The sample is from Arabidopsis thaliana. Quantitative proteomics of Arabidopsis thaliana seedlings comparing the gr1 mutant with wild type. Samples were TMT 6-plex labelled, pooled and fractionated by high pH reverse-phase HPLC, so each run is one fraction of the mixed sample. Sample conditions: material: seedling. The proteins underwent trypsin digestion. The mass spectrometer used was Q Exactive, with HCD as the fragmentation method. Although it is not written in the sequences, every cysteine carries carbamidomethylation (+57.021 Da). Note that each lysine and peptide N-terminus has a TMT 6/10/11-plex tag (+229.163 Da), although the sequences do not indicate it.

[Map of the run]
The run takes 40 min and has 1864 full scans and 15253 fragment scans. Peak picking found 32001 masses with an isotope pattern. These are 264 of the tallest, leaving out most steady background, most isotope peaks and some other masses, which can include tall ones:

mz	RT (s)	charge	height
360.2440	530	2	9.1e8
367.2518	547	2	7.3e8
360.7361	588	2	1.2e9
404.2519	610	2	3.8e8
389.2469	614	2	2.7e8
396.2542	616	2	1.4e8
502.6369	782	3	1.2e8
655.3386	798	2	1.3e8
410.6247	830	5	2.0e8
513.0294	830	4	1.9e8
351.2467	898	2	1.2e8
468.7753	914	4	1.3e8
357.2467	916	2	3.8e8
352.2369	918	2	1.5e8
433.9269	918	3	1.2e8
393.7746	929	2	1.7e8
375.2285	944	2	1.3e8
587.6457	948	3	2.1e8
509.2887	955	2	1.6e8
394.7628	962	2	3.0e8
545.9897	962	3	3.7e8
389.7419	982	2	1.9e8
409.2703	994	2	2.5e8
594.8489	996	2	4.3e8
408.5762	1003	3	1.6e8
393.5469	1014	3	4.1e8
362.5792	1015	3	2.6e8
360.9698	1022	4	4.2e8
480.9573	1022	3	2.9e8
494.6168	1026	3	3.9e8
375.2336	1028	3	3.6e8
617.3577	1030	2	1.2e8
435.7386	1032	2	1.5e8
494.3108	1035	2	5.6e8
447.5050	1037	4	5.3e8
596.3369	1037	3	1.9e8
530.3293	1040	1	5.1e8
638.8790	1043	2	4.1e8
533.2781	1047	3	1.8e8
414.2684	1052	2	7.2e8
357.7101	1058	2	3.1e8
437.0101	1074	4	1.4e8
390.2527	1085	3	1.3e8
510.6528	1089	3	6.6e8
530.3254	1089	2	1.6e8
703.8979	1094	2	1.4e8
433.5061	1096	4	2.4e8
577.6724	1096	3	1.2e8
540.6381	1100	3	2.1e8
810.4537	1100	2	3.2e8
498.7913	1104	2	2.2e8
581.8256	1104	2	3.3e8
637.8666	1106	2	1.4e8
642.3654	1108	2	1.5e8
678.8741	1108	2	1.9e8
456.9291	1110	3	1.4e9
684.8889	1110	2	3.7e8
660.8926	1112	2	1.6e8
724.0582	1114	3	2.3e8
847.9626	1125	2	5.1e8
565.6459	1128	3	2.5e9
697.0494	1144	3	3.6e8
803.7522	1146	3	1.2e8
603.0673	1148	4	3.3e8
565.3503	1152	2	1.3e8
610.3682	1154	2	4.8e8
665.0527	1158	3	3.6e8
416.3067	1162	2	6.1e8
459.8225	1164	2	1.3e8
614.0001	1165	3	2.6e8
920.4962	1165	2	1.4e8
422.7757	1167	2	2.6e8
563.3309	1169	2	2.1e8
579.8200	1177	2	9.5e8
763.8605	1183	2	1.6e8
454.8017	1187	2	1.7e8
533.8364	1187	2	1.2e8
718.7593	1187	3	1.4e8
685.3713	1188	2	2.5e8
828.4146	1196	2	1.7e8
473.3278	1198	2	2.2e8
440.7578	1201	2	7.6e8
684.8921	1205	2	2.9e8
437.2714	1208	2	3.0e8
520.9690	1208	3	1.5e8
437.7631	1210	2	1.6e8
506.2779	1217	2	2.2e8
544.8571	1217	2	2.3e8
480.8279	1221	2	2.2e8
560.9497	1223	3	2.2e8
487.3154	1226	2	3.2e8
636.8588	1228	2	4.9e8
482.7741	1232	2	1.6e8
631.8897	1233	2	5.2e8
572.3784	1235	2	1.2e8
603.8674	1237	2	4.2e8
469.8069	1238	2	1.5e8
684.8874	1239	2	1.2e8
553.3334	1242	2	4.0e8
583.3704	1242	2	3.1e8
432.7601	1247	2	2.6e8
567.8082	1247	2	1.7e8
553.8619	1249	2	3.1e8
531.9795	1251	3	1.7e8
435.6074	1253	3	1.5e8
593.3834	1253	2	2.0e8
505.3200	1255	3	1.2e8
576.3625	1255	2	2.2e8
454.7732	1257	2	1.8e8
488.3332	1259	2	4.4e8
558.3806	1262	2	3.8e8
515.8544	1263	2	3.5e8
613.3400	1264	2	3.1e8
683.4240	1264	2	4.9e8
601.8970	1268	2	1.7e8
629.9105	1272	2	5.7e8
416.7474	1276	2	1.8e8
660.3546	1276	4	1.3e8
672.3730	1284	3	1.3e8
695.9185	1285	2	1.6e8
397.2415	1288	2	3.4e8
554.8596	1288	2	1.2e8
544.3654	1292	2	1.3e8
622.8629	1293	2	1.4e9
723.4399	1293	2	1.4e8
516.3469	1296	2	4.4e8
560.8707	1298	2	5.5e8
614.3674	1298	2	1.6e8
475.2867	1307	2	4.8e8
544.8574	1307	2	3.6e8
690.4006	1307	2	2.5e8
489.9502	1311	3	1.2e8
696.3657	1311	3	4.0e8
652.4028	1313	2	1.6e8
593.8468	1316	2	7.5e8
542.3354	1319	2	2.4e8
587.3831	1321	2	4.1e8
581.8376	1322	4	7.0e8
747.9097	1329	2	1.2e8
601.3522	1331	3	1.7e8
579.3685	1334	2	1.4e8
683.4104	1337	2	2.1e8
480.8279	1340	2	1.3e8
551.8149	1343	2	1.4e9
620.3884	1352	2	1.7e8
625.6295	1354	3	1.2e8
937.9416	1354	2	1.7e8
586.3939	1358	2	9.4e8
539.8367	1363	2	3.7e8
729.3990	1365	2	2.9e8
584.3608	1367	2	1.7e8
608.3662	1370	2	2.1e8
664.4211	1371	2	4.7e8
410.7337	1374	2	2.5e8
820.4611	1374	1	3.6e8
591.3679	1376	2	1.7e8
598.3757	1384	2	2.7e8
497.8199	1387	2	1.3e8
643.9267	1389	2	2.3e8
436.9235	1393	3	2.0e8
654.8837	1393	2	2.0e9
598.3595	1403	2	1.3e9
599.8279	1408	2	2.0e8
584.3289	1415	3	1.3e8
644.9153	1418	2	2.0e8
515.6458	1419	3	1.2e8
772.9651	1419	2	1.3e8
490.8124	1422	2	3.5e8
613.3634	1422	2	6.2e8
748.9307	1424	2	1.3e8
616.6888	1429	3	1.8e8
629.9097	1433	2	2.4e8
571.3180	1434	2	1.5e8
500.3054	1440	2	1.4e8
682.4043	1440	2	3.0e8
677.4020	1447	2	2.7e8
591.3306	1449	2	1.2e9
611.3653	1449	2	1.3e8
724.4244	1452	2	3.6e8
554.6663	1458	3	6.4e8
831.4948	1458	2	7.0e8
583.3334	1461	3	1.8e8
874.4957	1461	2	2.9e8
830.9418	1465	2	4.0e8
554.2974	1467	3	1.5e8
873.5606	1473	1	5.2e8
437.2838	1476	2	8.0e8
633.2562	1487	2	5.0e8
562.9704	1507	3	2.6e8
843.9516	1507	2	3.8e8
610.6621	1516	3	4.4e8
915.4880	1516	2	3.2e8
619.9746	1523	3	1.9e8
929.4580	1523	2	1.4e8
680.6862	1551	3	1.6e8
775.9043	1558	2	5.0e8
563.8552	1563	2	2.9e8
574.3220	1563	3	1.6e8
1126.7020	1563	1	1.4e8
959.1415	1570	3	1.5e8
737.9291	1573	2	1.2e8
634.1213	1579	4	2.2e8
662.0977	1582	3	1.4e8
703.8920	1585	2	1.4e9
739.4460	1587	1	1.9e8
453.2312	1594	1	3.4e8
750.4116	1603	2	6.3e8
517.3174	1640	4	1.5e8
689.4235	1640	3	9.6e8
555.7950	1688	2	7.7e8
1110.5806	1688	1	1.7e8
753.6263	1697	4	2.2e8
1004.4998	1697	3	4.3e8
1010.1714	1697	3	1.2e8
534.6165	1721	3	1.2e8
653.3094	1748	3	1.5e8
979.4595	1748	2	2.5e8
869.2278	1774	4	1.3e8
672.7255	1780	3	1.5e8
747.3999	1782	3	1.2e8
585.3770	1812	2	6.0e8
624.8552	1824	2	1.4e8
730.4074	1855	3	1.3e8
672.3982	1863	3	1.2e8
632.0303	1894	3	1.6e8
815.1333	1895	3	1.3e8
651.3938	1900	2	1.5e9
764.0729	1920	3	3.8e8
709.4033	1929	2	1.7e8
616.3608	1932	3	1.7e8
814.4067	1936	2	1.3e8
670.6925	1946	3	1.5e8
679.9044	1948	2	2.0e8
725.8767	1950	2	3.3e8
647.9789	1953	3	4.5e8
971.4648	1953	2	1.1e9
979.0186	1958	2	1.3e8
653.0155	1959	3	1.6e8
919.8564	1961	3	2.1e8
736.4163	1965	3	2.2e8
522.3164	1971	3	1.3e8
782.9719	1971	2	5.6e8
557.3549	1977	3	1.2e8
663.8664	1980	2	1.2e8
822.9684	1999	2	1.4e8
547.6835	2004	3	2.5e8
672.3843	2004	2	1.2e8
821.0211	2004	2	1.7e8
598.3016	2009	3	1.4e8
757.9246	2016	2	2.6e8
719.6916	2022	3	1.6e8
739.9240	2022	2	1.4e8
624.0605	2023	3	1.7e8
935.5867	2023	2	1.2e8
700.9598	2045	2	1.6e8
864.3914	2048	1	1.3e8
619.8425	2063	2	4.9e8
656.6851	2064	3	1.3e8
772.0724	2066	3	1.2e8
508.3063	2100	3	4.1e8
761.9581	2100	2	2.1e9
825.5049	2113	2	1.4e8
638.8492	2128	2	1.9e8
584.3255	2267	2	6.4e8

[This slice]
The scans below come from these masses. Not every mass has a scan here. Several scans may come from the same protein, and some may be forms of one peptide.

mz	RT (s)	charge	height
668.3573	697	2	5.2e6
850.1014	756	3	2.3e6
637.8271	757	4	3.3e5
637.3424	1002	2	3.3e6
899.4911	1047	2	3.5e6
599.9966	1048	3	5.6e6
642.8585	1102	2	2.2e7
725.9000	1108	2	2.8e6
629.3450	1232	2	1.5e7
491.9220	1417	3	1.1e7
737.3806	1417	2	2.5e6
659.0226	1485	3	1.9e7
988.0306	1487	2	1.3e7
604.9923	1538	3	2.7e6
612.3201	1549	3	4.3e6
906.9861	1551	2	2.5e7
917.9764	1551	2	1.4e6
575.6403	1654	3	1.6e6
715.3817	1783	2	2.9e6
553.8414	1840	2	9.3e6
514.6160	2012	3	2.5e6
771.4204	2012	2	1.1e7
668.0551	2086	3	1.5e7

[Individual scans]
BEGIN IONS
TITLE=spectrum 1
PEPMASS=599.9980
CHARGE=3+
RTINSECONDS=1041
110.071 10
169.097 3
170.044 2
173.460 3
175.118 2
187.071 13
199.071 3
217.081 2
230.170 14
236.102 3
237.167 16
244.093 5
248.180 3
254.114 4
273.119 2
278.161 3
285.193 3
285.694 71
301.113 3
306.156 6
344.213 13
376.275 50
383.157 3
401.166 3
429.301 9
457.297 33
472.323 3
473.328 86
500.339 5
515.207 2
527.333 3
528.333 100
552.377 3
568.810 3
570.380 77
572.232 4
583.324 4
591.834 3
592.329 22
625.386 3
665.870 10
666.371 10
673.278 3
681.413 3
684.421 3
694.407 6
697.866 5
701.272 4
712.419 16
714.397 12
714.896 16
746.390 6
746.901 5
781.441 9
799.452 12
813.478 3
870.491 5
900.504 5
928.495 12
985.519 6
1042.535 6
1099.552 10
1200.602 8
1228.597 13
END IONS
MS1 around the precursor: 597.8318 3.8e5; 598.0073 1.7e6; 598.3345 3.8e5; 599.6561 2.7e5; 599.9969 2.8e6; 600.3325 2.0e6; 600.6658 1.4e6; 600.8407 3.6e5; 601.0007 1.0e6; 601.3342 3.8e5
Peak identities: 376.275 = y1 +K, 473.328 = y2 +P, 237.167 = y2++, 570.380 = y3 +P, 285.694 = y3++, 870.491 = y7, 344.213 = b1 +N, 457.297 = b2 +L, 528.333 = b3 +A, 625.386 = b4 +P, 712.419 = b5 +S, 799.452 = b6 +S, 928.495 = b7 +E, 985.519 = b8 +G, 1042.535 = b9 +G, 1099.552 = b10 +G, 1228.597 = b11 +E, 681.413 = y4-H2O, 694.407 = b5-H2O, 781.441 = b6-H2O, 429.301 = a2, 500.339 = a3, 684.421 = a5, 900.504 = a7, 1200.602 = a11, 169.097 = int AP, 187.071 = int EG, 199.071 = int SE-H2O, 217.081 = int SE, 244.093 = int EGG, 301.113 = int EGGG, 401.166 = int PSSE, 515.207 = int PSSEGG, 230.170 = whole tag
Call: NLAPSSEGGGEPPK 99%

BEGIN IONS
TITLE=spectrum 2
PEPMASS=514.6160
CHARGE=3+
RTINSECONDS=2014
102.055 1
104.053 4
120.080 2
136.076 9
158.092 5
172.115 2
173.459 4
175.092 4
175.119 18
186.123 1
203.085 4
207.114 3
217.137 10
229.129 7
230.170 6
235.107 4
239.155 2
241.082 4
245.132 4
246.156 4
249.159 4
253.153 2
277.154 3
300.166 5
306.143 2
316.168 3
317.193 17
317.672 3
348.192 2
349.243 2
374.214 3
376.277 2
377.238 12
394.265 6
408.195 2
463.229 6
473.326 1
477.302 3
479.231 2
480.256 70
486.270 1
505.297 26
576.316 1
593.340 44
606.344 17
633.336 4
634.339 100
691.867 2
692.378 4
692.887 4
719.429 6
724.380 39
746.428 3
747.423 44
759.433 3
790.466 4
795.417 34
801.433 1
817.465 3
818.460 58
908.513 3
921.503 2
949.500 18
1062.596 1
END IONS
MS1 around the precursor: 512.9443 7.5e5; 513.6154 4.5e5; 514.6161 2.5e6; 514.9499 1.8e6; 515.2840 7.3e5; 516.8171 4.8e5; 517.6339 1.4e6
Peak identities: 175.119 = y1 +R, 246.156 = y2 +A, 317.193 = y3 +A, 480.256 = y4 +Y, 593.340 = y5 +I, 724.380 = y6 +M, 795.417 = y7 +A, 377.238 = b1 +F, 505.297 = b2 +Q, 634.339 = b3 +E, 747.423 = b4 +L, 818.460 = b5 +A, 949.500 = b6 +M, 158.092 = y1-NH3, 229.129 = y2-NH3, 300.166 = y3-NH3, 463.229 = y4-NH3, 576.316 = y5-NH3, 801.433 = b5-NH3, 349.243 = a1, 477.302 = a2, 606.344 = a3, 719.429 = a4, 790.466 = a5, 921.503 = a6, 203.085 = int AM, 207.114 = int YA-CO, 217.137 = int MI-CO, 235.107 = int YA, 245.132 = int MI, 249.159 = int IY-CO, 277.154 = int IY, 306.143 = int YAA, 316.168 = int LAM, 348.192 = int IYA, 408.195 = int MIY, 479.231 = int AMIY, 102.055 = E immonium, 104.053 = M immonium, 120.080 = F immonium, 136.076 = Y immonium, 230.170 = whole tag
Call: FQELAMIYAAR 99%

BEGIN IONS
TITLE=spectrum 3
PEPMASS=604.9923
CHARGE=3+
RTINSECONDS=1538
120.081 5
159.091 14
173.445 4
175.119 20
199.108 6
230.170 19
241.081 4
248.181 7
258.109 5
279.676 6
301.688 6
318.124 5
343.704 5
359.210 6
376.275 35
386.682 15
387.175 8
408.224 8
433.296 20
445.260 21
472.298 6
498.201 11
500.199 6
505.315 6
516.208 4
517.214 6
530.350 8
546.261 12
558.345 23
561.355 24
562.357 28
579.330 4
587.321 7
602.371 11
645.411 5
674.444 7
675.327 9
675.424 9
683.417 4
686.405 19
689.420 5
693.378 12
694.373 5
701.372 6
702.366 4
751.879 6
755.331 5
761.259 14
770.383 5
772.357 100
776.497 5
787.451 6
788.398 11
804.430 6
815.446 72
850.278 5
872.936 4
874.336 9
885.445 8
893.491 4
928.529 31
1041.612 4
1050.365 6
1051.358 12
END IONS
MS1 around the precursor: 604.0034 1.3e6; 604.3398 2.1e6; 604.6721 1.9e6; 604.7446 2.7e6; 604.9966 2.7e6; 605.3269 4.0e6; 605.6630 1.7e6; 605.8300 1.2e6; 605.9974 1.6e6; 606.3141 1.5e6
Peak identities: 175.119 = y1 +R, 546.261 = y4 +QQD, 772.357 = y6 +PE, 386.682 = y6++, 885.445 = y7 +I, 445.260 = b2 +SQ, 558.345 = b3 +L, 686.405 = b4 +Q, 815.446 = b5 +E, 928.529 = b6 +L, 1041.612 = b7 +I, 755.331 = y6-NH3, 530.350 = a3, 787.451 = a5, 258.109 = int QE, 230.170 = whole tag
Call: SQLQELIPEQQDR 99%

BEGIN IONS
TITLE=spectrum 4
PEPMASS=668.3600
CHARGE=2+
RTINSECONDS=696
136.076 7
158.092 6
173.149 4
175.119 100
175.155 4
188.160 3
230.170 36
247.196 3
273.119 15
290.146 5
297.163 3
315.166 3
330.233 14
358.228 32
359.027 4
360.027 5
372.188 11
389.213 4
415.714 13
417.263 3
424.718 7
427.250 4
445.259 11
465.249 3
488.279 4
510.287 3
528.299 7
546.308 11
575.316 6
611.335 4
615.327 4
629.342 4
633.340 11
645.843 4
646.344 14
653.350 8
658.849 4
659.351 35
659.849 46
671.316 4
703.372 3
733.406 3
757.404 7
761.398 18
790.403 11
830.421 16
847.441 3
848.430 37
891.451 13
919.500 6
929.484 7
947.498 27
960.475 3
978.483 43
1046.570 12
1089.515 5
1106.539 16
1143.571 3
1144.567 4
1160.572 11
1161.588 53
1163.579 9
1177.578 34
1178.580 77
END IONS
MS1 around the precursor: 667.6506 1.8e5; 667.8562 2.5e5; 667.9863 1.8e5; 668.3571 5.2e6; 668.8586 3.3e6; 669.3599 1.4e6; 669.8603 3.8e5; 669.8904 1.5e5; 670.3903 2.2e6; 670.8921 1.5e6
Peak identities: 175.119 = y1 +R, 290.146 = y2 +D, 389.213 = y3 +V, 488.279 = y4 +V, 575.316 = y5 +S, 703.372 = y6 +Q, 790.403 = y7 +S, 891.451 = y8 +T, 978.483 = y9 +S, 358.228 = b1 +Q, 445.259 = b2 +S, 546.308 = b3 +T, 633.340 = b4 +S, 761.398 = b5 +Q, 848.430 = b6 +S, 947.498 = b7 +V, 1046.570 = b8 +V, 1161.588 = b9 +D, 158.092 = y1-NH3, 273.119 = y2-NH3, 372.188 = y3-NH3, 960.475 = y9-H2O, 427.250 = b2-H2O, 528.299 = b3-H2O, 615.327 = b4-H2O, 830.421 = b6-H2O, 929.484 = b7-H2O, 1144.567 = b9-NH3, 330.233 = a1, 417.263 = a2, 733.406 = a5, 919.500 = a7, 659.351 = prec-H2O++, 659.849 = prec-NH3++, 315.166 = int QSV, 230.170 = whole tag
Call: QSTSQSVVDR 90%

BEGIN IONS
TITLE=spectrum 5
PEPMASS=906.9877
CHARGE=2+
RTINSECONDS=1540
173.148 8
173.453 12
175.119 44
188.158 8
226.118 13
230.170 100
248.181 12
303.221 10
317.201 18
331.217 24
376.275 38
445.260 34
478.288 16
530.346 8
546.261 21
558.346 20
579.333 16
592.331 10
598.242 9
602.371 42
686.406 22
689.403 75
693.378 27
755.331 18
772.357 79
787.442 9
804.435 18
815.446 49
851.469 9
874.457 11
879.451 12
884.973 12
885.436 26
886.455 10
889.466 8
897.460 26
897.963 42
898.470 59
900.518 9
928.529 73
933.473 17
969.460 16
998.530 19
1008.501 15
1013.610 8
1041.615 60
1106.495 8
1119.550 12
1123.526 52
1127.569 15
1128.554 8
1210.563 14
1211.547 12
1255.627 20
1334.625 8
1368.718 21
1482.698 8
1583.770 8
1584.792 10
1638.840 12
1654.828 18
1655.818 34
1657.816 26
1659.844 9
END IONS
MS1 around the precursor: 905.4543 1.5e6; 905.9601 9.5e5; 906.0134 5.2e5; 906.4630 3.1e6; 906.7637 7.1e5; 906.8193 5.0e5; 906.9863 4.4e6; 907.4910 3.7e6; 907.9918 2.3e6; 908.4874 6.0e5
Same neutral mass as scan 3, at another charge and at about the same time. The peaks in common include scan 3's b4, b5, b6, b7, y1, y4, y6 and y7.
Peak identities: 175.119 = y1 +R, 546.261 = y4 +QQD, 772.357 = y6 +PE, 885.436 = y7 +I, 998.530 = y8 +L, 1127.569 = y9 +E, 1255.627 = y10 +Q, 1368.718 = y11 +L, 317.201 = b1 +S, 445.260 = b2 +Q, 558.346 = b3 +L, 686.406 = b4 +Q, 815.446 = b5 +E, 928.529 = b6 +L, 1041.615 = b7 +I, 1638.840 = b12, 755.331 = y6-NH3, 530.346 = a3, 898.470 = prec-NH3++, 598.242 = int PEQQD, 230.170 = whole tag
Call: SQLQELIPEQQDR 99%

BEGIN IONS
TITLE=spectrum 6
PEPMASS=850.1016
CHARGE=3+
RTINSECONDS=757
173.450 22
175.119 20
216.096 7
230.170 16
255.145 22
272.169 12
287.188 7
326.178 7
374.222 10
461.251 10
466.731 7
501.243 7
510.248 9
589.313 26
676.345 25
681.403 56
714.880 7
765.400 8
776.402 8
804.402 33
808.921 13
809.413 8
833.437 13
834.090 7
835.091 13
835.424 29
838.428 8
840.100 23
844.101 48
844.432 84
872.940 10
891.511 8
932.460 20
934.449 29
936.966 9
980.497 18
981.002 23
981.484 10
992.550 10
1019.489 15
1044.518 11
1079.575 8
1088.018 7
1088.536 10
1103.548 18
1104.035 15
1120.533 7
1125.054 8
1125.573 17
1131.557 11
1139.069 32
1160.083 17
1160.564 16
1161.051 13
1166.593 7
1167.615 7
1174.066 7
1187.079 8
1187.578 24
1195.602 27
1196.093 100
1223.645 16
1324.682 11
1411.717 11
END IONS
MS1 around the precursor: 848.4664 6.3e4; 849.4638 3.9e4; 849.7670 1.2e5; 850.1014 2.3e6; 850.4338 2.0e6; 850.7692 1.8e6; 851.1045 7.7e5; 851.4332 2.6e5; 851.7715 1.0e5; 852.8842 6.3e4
Peak identities: 175.119 = y1 +R, 272.169 = y2 +P, 681.403 = y7, 714.880 = y15++, 765.400 = y16++ +T, 808.921 = y17++ +S, 872.940 = y18++ +Q, 936.966 = y19++ +Q, 980.497 = y20++ +S, 1044.518 = y21++ +Q, 1131.557 = y23++ +SS, 287.188 = b1 +G, 374.222 = b2 +S, 461.251 = b3 +S, 589.313 = b4 +Q, 676.345 = b5 +S, 804.402 = b6 +Q, 932.460 = b7 +Q, 1019.489 = b8 +S, 1120.533 = b9 +T, 934.449 = b17++, 1103.548 = b21++, 1139.069 = b22++ +A, 1187.578 = b23++ +P, 255.145 = y2-NH3, 326.178 = y3-NH3, 891.511 = y9-NH3, 992.550 = y10-NH3, 1079.575 = y11-NH3, 1223.645 = y13-NH3, 1324.682 = y14-NH3, 1411.717 = y15-NH3, 776.402 = a6, 844.101 = prec-H2O+++, 844.432 = prec-NH3+++, 216.096 = int SQ, 230.170 = whole tag, 981.002 = y20++ isotope
Call: GSSQSQQSTSTGSSTARPGLAAPR 99%

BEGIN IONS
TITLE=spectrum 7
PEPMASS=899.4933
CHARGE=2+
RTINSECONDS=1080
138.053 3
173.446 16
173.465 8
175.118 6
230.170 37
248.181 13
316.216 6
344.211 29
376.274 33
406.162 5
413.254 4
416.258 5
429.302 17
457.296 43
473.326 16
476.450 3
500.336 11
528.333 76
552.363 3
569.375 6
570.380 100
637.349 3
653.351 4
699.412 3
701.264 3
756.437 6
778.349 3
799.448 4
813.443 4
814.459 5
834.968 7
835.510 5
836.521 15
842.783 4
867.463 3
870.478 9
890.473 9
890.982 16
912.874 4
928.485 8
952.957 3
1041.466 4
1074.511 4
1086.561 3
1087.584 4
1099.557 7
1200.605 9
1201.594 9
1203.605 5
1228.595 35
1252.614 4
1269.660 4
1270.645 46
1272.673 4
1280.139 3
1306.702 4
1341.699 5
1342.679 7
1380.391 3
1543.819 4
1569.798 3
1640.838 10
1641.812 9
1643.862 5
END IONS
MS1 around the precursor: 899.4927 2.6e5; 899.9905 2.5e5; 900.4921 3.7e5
The same neutral mass as scan 1, in a different charge state. Recurring here: scan 1's b6, b7, b10, b11, y1, y2, y3 and y7.
Peak identities: 376.274 = y1 +K, 473.326 = y2 +P, 570.380 = y3 +P, 699.412 = y4 +E, 756.437 = y5 +G, 870.478 = y7 +GG, 1086.561 = y9 +SE, 1270.645 = y11 +PS, 344.211 = b1 +N, 457.296 = b2 +L, 528.333 = b3 +A, 799.448 = b6 +PSS, 928.485 = b7 +E, 1099.557 = b10 +GGG, 1228.595 = b11 +E, 316.216 = a1, 429.302 = a2, 500.336 = a3, 1200.605 = a11, 890.473 = prec-H2O++, 890.982 = prec-NH3++, 230.170 = whole tag
Call: NLAPSSEGGGEPPK 99%

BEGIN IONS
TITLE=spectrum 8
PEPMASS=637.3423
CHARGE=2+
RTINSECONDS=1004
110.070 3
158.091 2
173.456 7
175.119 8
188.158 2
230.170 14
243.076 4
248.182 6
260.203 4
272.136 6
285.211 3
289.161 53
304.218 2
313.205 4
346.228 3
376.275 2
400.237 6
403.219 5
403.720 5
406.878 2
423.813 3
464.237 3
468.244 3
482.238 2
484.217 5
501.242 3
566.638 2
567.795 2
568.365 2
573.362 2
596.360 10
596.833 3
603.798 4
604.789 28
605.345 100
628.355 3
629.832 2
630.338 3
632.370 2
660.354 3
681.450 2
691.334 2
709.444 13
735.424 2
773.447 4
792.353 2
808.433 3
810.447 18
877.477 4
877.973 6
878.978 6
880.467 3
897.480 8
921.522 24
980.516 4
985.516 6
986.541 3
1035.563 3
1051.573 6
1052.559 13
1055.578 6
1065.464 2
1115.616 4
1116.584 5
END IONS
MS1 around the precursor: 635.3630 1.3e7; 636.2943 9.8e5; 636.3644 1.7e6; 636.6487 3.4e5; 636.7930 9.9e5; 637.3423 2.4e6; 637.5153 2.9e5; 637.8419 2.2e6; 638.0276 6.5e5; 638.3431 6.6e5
Peak identities: 175.119 = y1 +R, 289.161 = y2 +N, 501.242 = y4 +PD, 810.447 = y7 +PVL, 897.480 = y8 +S, 464.237 = b2 +M(ox)S, 660.354 = b4 +PV, 773.447 = b5 +L, 985.516 = b7 +PD, 158.091 = y1-NH3, 272.136 = y2-NH3, 484.217 = y4-NH3, 400.237 = b2-CH4SO, 596.360 = b4-CH4SO, 709.444 = b5-CH4SO, 921.522 = b7-CH4SO, 1035.563 = b8-CH4SO, 605.345 = prec-CH4SO++, 230.170 = whole tag
Call: M(ox)SPVLPDNR 99%

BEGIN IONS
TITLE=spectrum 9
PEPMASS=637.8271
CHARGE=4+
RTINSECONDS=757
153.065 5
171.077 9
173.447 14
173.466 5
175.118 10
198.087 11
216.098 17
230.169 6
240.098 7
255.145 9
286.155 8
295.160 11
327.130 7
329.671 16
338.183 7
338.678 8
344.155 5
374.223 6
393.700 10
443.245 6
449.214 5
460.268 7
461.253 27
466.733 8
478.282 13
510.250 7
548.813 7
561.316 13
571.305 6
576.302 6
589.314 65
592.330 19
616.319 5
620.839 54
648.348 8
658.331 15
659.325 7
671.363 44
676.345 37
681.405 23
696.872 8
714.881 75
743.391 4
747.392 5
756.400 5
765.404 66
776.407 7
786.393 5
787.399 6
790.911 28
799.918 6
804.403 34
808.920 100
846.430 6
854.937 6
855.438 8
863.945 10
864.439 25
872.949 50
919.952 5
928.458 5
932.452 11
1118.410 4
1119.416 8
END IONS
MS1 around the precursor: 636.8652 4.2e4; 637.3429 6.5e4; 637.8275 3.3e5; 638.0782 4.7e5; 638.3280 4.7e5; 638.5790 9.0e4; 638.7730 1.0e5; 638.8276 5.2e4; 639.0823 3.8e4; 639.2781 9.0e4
Same neutral mass as scan 6, at another charge and at about the same time. Shared peaks include scan 6's b5, b6, y1, y7, y15++, y16++, y17++ and y18++.
Peak identities: 175.118 = y1 +R, 681.405 = y7, 548.813 = y11++, 592.330 = y12++ +S, 620.839 = y13++ +G, 671.363 = y14++ +T, 714.881 = y15++ +S, 765.404 = y16++ +T, 808.920 = y17++ +S, 872.949 = y18++ +Q, 374.223 = b2 +GS, 461.253 = b3 +S, 589.314 = b4 +Q, 676.345 = b5 +S, 804.403 = b6 +Q, 255.145 = y2-NH3, 756.400 = y16-H2O++, 799.918 = y17-H2O++, 863.945 = y18-H2O++, 864.439 = y18-NH3++, 928.458 = y19-NH3++, 443.245 = b3-H2O, 571.305 = b4-H2O, 658.331 = b5-H2O, 659.325 = b5-NH3, 786.393 = b6-H2O, 561.316 = a4, 648.348 = a5, 776.407 = a6, 198.087 = int SQ-H2O, 216.098 = int SQ, 344.155 = int QSQ, 230.169 = whole tag
Call: GSSQSQQSTSTGSSTARPGLAAPR 99%

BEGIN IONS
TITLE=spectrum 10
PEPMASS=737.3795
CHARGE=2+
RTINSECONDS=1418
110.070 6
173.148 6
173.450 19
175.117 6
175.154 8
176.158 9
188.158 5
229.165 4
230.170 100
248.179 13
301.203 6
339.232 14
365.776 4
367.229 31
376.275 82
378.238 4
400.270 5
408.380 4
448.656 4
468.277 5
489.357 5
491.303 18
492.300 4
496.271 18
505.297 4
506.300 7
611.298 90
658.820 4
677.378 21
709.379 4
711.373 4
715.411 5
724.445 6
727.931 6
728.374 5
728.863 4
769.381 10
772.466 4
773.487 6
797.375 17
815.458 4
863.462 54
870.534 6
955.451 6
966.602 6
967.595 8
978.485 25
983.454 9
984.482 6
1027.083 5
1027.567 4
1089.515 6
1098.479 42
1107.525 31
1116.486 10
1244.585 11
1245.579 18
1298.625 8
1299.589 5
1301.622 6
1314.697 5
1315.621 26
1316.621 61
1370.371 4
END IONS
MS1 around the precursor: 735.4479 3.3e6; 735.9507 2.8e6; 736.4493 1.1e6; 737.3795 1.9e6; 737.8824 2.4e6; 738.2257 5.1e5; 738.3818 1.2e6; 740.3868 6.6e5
Peak identities: 376.275 = y1 +K, 491.303 = y2 +D, 677.378 = y3 +W, 863.462 = y4 +W, 978.485 = y5 +D, 1107.525 = y6 +E, 367.229 = b1 +H, 496.271 = b2 +E, 611.298 = b3 +D, 797.375 = b4 +W, 983.454 = b5 +W, 1098.479 = b6 +D, 1089.515 = y6-H2O, 339.232 = a1, 468.277 = a2, 769.381 = a4, 728.374 = prec-H2O++, 728.863 = prec-NH3++, 110.070 = H immonium, 230.170 = whole tag
Call: HEDWWDK 99%

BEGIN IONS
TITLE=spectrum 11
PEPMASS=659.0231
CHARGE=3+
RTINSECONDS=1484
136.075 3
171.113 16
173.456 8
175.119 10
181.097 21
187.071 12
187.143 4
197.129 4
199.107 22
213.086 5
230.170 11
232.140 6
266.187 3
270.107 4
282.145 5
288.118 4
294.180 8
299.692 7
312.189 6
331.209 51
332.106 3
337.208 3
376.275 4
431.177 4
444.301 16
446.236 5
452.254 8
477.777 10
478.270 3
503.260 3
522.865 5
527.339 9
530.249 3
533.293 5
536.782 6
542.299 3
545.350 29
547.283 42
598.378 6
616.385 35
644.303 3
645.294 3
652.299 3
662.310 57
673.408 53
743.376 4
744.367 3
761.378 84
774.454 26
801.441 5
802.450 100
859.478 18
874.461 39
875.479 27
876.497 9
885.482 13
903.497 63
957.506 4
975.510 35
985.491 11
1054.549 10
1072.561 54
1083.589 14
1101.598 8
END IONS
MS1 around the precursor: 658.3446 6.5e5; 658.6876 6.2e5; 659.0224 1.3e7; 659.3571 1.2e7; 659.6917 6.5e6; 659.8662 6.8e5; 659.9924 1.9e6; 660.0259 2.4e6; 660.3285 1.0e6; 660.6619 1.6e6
Peak identities: 175.119 = y1 +R, 232.140 = y2 +G, 331.209 = y3 +V, 446.236 = y4 +D, 547.283 = y5 +T, 662.310 = y6 +D, 761.378 = y7 +V, 874.461 = y8 +I, 975.510 = y9 +T, 1072.561 = y10 +P, 536.782 = y10++, 444.301 = b2 +TL, 545.350 = b3 +T, 616.385 = b4 +A, 673.408 = b5 +G, 802.450 = b6 +E, 903.497 = b7 +T, 1101.598 = b9 +PT, 644.303 = y6-H2O, 957.506 = y9-H2O, 1054.549 = y10-H2O, 527.339 = b3-H2O, 598.378 = b4-H2O, 885.482 = b7-H2O, 1083.589 = b9-H2O, 774.454 = a6, 171.113 = int TP-CO, 181.097 = int TP-H2O, 187.071 = int GE, 199.107 = int TP, 270.107 = int GET-H2O, 288.118 = int GET, 294.180 = int PTI-H2O, 312.189 = int PTI, 332.106 = int DTD, 431.177 = int VDTD, 230.170 = whole tag
Call: TLTAGETPTIVDTDVGR 99%

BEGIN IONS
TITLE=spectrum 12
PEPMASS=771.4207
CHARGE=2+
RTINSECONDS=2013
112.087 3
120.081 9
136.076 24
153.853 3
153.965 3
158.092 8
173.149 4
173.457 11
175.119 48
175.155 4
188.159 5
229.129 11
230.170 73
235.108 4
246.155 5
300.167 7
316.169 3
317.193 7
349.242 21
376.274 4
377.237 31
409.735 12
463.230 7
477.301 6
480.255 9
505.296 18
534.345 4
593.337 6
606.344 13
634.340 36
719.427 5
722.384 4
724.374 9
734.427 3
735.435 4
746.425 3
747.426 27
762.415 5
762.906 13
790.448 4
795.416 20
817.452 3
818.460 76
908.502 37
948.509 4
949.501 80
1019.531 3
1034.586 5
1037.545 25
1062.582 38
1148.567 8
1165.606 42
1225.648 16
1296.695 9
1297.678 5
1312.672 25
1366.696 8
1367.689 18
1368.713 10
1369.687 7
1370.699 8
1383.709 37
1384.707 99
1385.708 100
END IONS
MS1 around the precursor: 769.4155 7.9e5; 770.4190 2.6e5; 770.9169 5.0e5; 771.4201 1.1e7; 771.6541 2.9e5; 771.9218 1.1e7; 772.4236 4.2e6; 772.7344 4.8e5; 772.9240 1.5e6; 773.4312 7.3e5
The same neutral mass as scan 2, in a different charge state and at about the same time. The peaks in common include that scan's b6, y1, y2, y3, y4, y5, y6 and y7.
Peak identities: 175.119 = y1 +R, 246.155 = y2 +A, 317.193 = y3 +A, 480.255 = y4 +Y, 593.337 = y5 +I, 724.374 = y6 +M, 795.416 = y7 +A, 908.502 = y8 +L, 1037.545 = y9 +E, 1165.606 = y10 +Q, 377.237 = b1 +F, 505.296 = b2 +Q, 634.340 = b3 +E, 747.426 = b4 +L, 818.460 = b5 +A, 949.501 = b6 +M, 1062.582 = b7 +I, 1225.648 = b8 +Y, 1296.695 = b9 +A, 158.092 = y1-NH3, 229.129 = y2-NH3, 300.167 = y3-NH3, 463.230 = y4-NH3, 1019.531 = y9-H2O, 1148.567 = y10-NH3, 349.242 = a1, 477.301 = a2, 606.344 = a3, 719.427 = a4, 1034.586 = a7, 762.415 = prec-H2O++, 762.906 = prec-NH3++, 235.108 = int YA, 316.169 = int LAM, 112.087 = R-NH3 immonium, 120.081 = F immonium, 136.076 = Y immonium, 230.170 = whole tag
Call: FQELAMIYAAR 99%

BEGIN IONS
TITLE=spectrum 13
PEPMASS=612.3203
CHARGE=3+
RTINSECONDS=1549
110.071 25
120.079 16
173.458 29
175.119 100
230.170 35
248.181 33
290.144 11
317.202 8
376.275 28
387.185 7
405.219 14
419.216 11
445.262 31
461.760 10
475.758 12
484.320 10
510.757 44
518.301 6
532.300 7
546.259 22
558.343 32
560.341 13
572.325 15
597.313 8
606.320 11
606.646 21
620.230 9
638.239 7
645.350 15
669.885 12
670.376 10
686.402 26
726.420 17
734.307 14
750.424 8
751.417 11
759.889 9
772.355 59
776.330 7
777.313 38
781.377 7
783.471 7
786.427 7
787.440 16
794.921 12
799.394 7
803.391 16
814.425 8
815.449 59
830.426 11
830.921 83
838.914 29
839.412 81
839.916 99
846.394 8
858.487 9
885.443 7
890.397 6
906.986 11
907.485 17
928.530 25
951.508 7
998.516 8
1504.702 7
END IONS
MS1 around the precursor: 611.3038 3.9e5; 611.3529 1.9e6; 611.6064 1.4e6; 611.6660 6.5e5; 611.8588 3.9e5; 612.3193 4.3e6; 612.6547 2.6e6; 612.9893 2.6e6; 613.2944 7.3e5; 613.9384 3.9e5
Against scan 5, this peptide measures about 21.98 Da heavier. Shared peaks include scan 5's b2, b3, b4, y1, y4, y6, y7 and y8.
Peak identities: 175.119 = y1 +R, 290.144 = y2 +D, 546.259 = y4 +QQ, 772.355 = y6 +PE, 885.443 = y7 +I, 998.516 = y8 +L, 759.889 = y12++, 317.202 = b1 +S, 445.262 = b2 +Q, 558.343 = b3 +L, 686.402 = b4 +Q, 606.320 = prec-H2O+++, 606.646 = prec-NH3+++, 230.170 = whole tag
Call: SQLQELIPEQQDR, carrying a sodium ion in place of a proton (+21.982 Da) at an undetermined site 90%

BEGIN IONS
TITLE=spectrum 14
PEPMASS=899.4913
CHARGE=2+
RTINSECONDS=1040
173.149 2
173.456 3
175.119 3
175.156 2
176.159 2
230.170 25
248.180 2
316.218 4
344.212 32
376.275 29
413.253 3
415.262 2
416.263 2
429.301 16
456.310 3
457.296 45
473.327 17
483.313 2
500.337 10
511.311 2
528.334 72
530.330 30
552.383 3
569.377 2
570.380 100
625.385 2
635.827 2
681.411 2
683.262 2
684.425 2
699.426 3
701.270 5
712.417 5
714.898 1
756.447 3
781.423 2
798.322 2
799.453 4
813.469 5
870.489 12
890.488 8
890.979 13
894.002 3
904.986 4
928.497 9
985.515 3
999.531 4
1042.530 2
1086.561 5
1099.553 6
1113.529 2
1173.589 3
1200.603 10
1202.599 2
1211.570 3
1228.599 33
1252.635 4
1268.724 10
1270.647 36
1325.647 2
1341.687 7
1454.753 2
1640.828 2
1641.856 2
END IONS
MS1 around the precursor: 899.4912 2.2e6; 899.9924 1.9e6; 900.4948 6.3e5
Same precursor as scan 7. The peaks in common include scan 7's y1, y2, y3, y4, y5, y7, y9 and y11.
Peak identities: 376.275 = y1 +K, 473.327 = y2 +P, 570.380 = y3 +P, 699.426 = y4 +E, 756.447 = y5 +G, 813.469 = y6 +G, 870.489 = y7 +G, 999.531 = y8 +E, 1086.561 = y9 +S, 1173.589 = y10 +S, 1270.647 = y11 +P, 635.827 = y11++, 1341.687 = y12 +A, 1454.753 = y13 +L, 344.212 = b1 +N, 457.296 = b2 +L, 528.334 = b3 +A, 625.385 = b4 +P, 712.417 = b5 +S, 799.453 = b6 +S, 928.497 = b7 +E, 985.515 = b8 +G, 1042.530 = b9 +G, 1099.553 = b10 +G, 1228.599 = b11 +E, 1325.647 = b12 +P, 681.411 = y4-H2O, 1252.635 = y11-H2O, 511.311 = b3-NH3, 1211.570 = b11-NH3, 316.218 = a1, 429.301 = a2, 500.337 = a3, 684.425 = a5, 1200.603 = a11, 890.488 = prec-H2O++, 890.979 = prec-NH3++, 230.170 = whole tag
Call: NLAPSSEGGGEPPK 99%

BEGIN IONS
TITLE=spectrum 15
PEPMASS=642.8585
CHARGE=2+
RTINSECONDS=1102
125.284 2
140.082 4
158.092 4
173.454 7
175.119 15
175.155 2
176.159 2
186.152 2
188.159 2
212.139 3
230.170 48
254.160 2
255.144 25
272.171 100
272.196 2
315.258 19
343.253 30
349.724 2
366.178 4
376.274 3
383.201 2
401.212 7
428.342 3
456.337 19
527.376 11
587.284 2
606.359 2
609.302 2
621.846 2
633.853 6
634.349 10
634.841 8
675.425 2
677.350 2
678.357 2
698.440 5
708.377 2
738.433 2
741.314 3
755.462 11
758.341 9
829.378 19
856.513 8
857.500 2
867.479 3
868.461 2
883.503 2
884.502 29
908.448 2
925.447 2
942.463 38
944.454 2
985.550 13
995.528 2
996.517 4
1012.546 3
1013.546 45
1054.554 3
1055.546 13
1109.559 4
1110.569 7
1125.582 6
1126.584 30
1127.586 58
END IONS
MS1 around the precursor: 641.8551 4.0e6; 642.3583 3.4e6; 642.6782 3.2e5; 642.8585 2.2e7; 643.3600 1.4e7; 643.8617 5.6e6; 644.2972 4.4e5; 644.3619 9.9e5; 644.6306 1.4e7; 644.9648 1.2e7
Peak identities: 175.119 = y1 +R, 272.171 = y2 +P, 401.212 = y3 +E, 758.341 = y7, 829.378 = y8 +A, 942.463 = y9 +L, 343.253 = b1 +I, 456.337 = b2 +L, 527.376 = b3 +A, 698.440 = b5 +NG, 755.462 = b6 +G, 884.502 = b7 +E, 1013.546 = b8 +E, 158.092 = y1-NH3, 254.160 = y2-H2O, 255.144 = y2-NH3, 383.201 = y3-H2O, 741.314 = y7-NH3, 738.433 = b6-NH3, 867.479 = b7-NH3, 995.528 = b8-H2O, 996.517 = b8-NH3, 315.258 = a1, 428.342 = a2, 856.513 = a7, 985.550 = a8, 633.853 = prec-H2O++, 634.349 = prec-NH3++, 230.170 = whole tag
Call: ILANGGEEPR 99%

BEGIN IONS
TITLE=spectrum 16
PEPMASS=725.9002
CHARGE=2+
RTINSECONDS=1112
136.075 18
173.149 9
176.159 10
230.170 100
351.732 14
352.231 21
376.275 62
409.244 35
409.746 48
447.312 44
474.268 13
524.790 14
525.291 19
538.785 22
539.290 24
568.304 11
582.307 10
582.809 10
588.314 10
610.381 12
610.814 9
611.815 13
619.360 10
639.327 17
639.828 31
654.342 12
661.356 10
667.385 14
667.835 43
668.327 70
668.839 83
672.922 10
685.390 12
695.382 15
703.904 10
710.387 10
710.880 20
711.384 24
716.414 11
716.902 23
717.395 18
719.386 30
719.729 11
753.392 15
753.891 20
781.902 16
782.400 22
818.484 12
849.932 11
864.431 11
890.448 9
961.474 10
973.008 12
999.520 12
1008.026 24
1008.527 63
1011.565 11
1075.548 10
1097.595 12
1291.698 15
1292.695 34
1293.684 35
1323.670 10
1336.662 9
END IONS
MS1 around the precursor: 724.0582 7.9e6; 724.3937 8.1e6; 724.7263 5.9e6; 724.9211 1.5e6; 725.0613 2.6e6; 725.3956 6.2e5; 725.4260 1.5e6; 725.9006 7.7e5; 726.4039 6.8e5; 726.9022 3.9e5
Peak identities: 376.275 = y1 +K, 619.360 = y3 +NE, 588.314 = b3 +TQE, 1075.548 = b7, 716.902 = prec-H2O++, 717.395 = prec-NH3++, 230.170 = whole tag
Call: TQEMINEK 40%

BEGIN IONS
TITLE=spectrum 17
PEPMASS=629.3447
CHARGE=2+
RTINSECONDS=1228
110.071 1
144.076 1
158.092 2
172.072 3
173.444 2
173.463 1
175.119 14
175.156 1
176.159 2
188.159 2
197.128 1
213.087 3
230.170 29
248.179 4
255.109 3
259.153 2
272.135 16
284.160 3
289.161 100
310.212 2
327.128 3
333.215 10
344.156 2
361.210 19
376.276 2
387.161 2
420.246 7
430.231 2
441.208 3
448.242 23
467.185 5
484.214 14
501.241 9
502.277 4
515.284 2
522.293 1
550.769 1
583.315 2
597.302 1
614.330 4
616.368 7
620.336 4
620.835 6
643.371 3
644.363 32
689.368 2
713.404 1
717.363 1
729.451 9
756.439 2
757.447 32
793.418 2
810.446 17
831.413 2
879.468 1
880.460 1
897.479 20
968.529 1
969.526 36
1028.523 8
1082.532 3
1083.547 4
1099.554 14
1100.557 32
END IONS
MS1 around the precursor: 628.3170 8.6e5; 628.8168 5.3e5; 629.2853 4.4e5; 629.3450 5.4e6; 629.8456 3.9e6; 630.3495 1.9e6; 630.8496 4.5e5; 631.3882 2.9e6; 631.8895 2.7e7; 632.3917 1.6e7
Compared with scan 8, this peptide measures about 16.00 Da lighter. The peaks in common include scan 8's y1, y2, y4, y7 and y8. Moved by the same mass: scan 8's b2 to 448.242, b4 to 644.363, b5 to 757.447, b7 to 969.526.
Peak identities: 175.119 = y1 +R, 289.161 = y2 +N, 501.241 = y4 +PD, 614.330 = y5 +L, 810.446 = y7 +PV, 897.479 = y8 +S, 361.210 = b1 +M, 448.242 = b2 +S, 644.363 = b4 +PV, 757.447 = b5 +L, 969.526 = b7 +PD, 158.092 = y1-NH3, 272.135 = y2-NH3, 387.161 = y3-NH3, 484.214 = y4-NH3, 597.302 = y5-NH3, 793.418 = y7-NH3, 879.468 = y8-H2O, 430.231 = b2-H2O, 333.215 = a1, 420.246 = a2, 616.368 = a4, 729.451 = a5, 620.336 = prec-H2O++, 620.835 = prec-NH3++, 197.128 = int PV, 213.087 = int PD, 284.160 = int SPV, 310.212 = int PVL, 327.128 = int PDN, 522.293 = int PVLPD, 230.170 = whole tag
Call: MSPVLPDNR 99%

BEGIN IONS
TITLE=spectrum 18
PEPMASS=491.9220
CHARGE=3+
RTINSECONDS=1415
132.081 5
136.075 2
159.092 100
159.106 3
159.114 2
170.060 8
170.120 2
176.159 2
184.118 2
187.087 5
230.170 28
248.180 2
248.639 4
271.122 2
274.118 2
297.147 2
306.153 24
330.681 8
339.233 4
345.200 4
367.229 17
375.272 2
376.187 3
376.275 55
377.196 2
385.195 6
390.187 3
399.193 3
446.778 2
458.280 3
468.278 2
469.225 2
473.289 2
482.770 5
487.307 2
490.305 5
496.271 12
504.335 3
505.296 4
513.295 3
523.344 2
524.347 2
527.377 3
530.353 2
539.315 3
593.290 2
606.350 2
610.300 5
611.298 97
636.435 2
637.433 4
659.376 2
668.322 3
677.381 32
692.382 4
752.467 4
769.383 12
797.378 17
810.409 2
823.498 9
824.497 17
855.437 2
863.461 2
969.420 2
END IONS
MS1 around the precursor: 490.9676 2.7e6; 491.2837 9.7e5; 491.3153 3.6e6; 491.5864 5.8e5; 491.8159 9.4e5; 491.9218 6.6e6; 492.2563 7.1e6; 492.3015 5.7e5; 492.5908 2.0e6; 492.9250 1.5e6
Same neutral mass as scan 10, at another charge and at about the same time. Shared peaks include that scan's b1, b2, b3, b4, y1, y3 and y4.
Peak identities: 376.275 = y1 +K, 677.381 = y3 +WD, 863.461 = y4 +W, 367.229 = b1 +H, 184.118 = b1++, 496.271 = b2 +E, 248.639 = b2++, 611.298 = b3 +D, 306.153 = b3++, 797.378 = b4 +W, 399.193 = b4++, 473.289 = y2-H2O, 659.376 = y3-H2O, 330.681 = y3-NH3++, 593.290 = b3-H2O, 297.147 = b3-H2O++, 390.187 = b4-H2O++, 339.233 = a1, 468.278 = a2, 769.383 = a4, 159.092 = W immonium, 230.170 = whole tag
Call: HEDWWDK 95%

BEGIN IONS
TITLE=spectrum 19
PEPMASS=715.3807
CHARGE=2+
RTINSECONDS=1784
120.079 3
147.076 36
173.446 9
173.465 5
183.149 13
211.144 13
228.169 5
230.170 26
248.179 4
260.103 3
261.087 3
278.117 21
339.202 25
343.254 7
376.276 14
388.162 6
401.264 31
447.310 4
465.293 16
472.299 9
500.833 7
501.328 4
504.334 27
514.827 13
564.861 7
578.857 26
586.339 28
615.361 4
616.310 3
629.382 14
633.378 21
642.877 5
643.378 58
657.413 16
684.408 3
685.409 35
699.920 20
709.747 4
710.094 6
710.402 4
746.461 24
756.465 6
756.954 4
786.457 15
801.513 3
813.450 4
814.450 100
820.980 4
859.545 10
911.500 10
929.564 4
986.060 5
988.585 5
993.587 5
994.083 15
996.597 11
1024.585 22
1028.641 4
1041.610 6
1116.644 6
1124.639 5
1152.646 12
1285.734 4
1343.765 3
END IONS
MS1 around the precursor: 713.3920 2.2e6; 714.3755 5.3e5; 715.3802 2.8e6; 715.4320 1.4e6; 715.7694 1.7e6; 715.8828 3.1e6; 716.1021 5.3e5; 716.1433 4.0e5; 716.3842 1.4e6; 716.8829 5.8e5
Peak identities: 147.076 = y1 +Q, 278.117 = y2 +M, 616.310 = y5 +PLQ, 343.254 = b1 +L, 472.299 = b2 +E, 586.339 = b3 +N, 685.409 = b4 +V, 814.450 = b5 +E, 911.500 = b6 +P, 1024.585 = b7 +L, 1152.646 = b8 +Q, 261.087 = y2-NH3, 388.162 = y3-H2O, 657.413 = a4, 786.457 = a5, 996.597 = a7, 339.202 = int PLQ, 230.170 = whole tag
Call: LENVEPLQMQ 99%
Likely also present: VKDQVQEILEGAK (3+, m/z 715.43): 376.276 = y1, 447.310 = y2, 504.334 = y3, 633.378 = y4, 746.461 = y5, 859.545 = y6, 988.585 = y7, 1116.644 = y8, 1343.765 = y10

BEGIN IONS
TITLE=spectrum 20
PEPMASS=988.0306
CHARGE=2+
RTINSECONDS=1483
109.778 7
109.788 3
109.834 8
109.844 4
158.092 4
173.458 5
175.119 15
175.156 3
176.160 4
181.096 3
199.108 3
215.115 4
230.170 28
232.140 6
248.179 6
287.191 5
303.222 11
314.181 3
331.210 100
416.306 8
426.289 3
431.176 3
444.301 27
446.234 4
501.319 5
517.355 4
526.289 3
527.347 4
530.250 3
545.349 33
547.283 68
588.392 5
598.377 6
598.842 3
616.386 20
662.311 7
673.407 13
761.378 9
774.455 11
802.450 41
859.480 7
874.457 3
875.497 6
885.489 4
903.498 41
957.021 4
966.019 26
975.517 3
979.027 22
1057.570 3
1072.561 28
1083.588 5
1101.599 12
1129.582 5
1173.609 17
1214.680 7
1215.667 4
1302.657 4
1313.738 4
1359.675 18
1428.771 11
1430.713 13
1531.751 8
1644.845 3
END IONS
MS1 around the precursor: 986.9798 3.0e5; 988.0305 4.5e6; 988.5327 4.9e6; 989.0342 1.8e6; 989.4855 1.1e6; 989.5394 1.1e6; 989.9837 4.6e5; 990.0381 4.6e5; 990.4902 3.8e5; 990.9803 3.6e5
Same neutral mass as scan 11, in a different charge state and at about the same time. The peaks in common include scan 11's y3, y4, y5, y6, y7, y8, y9 and y10.
Peak identities: 175.119 = y1 +R, 232.140 = y2 +G, 331.210 = y3 +V, 446.234 = y4 +D, 547.283 = y5 +T, 662.311 = y6 +D, 761.378 = y7 +V, 874.457 = y8 +I, 975.517 = y9 +T, 1072.561 = y10 +P, 1173.609 = y11 +T, 1302.657 = y12 +E, 1359.675 = y13 +G, 1430.713 = y14 +A, 1531.751 = y15 +T, 444.301 = b2 +TL, 545.349 = b3 +T, 616.386 = b4 +A, 673.407 = b5 +G, 802.450 = b6 +E, 903.498 = b7 +T, 1101.599 = b9 +PT, 1214.680 = b10 +I, 1428.771 = b12 +VD, 1644.845 = b14 +TD, 158.092 = y1-NH3, 215.115 = y2-NH3, 314.181 = y3-NH3, 530.250 = y5-NH3, 426.289 = b2-H2O, 598.377 = b4-H2O, 885.489 = b7-H2O, 1083.588 = b9-H2O, 303.222 = a1, 416.306 = a2, 517.355 = a3, 588.392 = a4, 774.455 = a6, 875.497 = a7, 979.027 = prec-H2O++, 181.096 = int TP-H2O, 199.108 = int TP, 431.176 = int VDTD, 526.289 = int PTIVD, 230.170 = whole tag
Call: TLTAGETPTIVDTDVGR 99%

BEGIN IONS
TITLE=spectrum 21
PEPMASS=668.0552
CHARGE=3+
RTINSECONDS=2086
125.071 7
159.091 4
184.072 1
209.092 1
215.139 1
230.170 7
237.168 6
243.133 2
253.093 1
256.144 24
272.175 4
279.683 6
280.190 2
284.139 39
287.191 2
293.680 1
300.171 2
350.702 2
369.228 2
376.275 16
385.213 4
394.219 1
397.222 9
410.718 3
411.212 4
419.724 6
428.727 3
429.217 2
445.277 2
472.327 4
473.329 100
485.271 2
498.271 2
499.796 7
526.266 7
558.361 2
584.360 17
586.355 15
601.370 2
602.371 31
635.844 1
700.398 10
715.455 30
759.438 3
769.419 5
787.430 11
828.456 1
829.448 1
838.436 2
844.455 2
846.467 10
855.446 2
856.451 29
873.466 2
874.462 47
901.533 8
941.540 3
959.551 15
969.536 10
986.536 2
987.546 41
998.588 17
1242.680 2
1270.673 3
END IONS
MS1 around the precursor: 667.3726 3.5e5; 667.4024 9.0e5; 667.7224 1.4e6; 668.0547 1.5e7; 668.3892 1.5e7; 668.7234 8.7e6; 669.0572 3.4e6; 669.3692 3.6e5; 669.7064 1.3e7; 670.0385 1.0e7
Peak identities: no assignments
Call: none found

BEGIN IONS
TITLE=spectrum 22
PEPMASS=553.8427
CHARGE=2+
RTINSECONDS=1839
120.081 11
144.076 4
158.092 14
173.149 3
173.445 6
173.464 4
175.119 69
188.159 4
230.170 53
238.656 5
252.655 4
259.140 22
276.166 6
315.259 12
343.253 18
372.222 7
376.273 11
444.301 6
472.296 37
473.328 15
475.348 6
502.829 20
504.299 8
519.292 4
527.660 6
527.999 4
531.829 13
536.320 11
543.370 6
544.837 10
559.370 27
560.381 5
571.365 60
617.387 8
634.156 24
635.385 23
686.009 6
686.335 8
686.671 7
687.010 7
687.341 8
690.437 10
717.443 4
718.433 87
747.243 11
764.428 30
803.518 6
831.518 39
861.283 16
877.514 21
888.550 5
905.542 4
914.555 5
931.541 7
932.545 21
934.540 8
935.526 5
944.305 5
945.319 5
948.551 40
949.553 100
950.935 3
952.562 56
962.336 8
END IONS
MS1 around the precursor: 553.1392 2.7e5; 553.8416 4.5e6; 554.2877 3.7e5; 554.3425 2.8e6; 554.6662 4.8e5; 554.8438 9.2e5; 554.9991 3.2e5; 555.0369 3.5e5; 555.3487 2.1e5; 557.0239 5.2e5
Peak identities: 175.119 = y1 +R, 276.166 = y2 +T, 536.320 = y4 +FL, 635.385 = y5 +V, 764.428 = y6 +E, 343.253 = b1 +L, 472.296 = b2 +E, 571.365 = b3 +V, 718.433 = b4 +F, 831.518 = b5 +L, 158.092 = y1-NH3, 259.140 = y2-NH3, 372.222 = y3-NH3, 519.292 = y4-NH3, 914.555 = b6-H2O, 315.259 = a1, 444.301 = a2, 543.370 = a3, 690.437 = a4, 803.518 = a5, 544.837 = prec-H2O++, 120.081 = F immonium, 230.170 = whole tag
Call: LEVFLTR 99%

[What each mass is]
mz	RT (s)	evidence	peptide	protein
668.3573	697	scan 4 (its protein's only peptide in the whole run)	QSTSQSVVDR	Uncharacterized protein (Q9FMN9) (rests on one peptide)
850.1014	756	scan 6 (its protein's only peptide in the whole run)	GSSQSQQSTSTGSSTARPGLAAPR	Protein transport protein Sec61 subunit beta (A0A178UKY9) (rests on one peptide)
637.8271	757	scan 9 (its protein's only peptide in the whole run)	GSSQSQQSTSTGSSTARPGLAAPR	Protein transport protein Sec61 subunit beta (A0A178UKY9) (rests on one peptide)
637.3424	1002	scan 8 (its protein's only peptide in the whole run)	M(ox)SPVLPDNR	FTSZ2-1 (rests on one peptide)
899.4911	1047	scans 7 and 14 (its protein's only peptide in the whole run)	NLAPSSEGGGEPPK	MSD1 (rests on one peptide)
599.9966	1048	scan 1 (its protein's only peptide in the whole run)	NLAPSSEGGGEPPK	MSD1 (rests on one peptide)
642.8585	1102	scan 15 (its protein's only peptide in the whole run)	ILANGGEEPR	GSL-OH (rests on one peptide)
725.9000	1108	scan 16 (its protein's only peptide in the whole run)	TQEMINEK (only a guess)	UNE6, if the peptide is right (rests on one peptide)
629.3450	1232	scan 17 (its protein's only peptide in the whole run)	MSPVLPDNR	FTSZ2-1 (rests on one peptide)
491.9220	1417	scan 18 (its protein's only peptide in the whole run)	HEDWWDK	MUK11.15 (rests on one peptide)
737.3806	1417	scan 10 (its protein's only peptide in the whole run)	HEDWWDK	MUK11.15 (rests on one peptide)
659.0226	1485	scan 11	TLTAGETPTIVDTDVGR	NLP3
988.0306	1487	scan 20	TLTAGETPTIVDTDVGR	NLP3
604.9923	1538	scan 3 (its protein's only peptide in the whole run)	SQLQELIPEQQDR	CSY4 (rests on one peptide)
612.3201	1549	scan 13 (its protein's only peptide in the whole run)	SQLQELIPEQQDR with a sodium ion in place of a proton (+21.982 Da); the site is not settled	CSY4 (rests on one peptide)
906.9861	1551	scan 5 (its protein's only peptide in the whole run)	SQLQELIPEQQDR	CSY4 (rests on one peptide)
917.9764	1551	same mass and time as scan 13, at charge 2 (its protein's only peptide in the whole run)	SQLQELIPEQQDR with a sodium ion in place of a proton (+21.982 Da); the site is not settled	CSY4 (rests on one peptide)
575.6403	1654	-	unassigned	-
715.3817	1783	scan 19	LENVEPLQMQ	MOS4
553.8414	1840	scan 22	LEVFLTR	MOS4
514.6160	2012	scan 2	FQELAMIYAAR	NLP3
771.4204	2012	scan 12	FQELAMIYAAR	NLP3
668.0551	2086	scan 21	unassigned	-

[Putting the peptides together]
- Scans 2, 11, 12 and 20: 2 peptides of Omega-amidase, chloroplastic (NLP3, Q8RUF8). These scans cover residues 220-236 and 247-257 of its 369 residues.
- Scans 19 and 22: 2 peptides of Pre-mRNA-splicing factor SPF27 homolog (MOS4, Q949S9). These scans cover residues 162-168 and 244-253 of its 253 residues.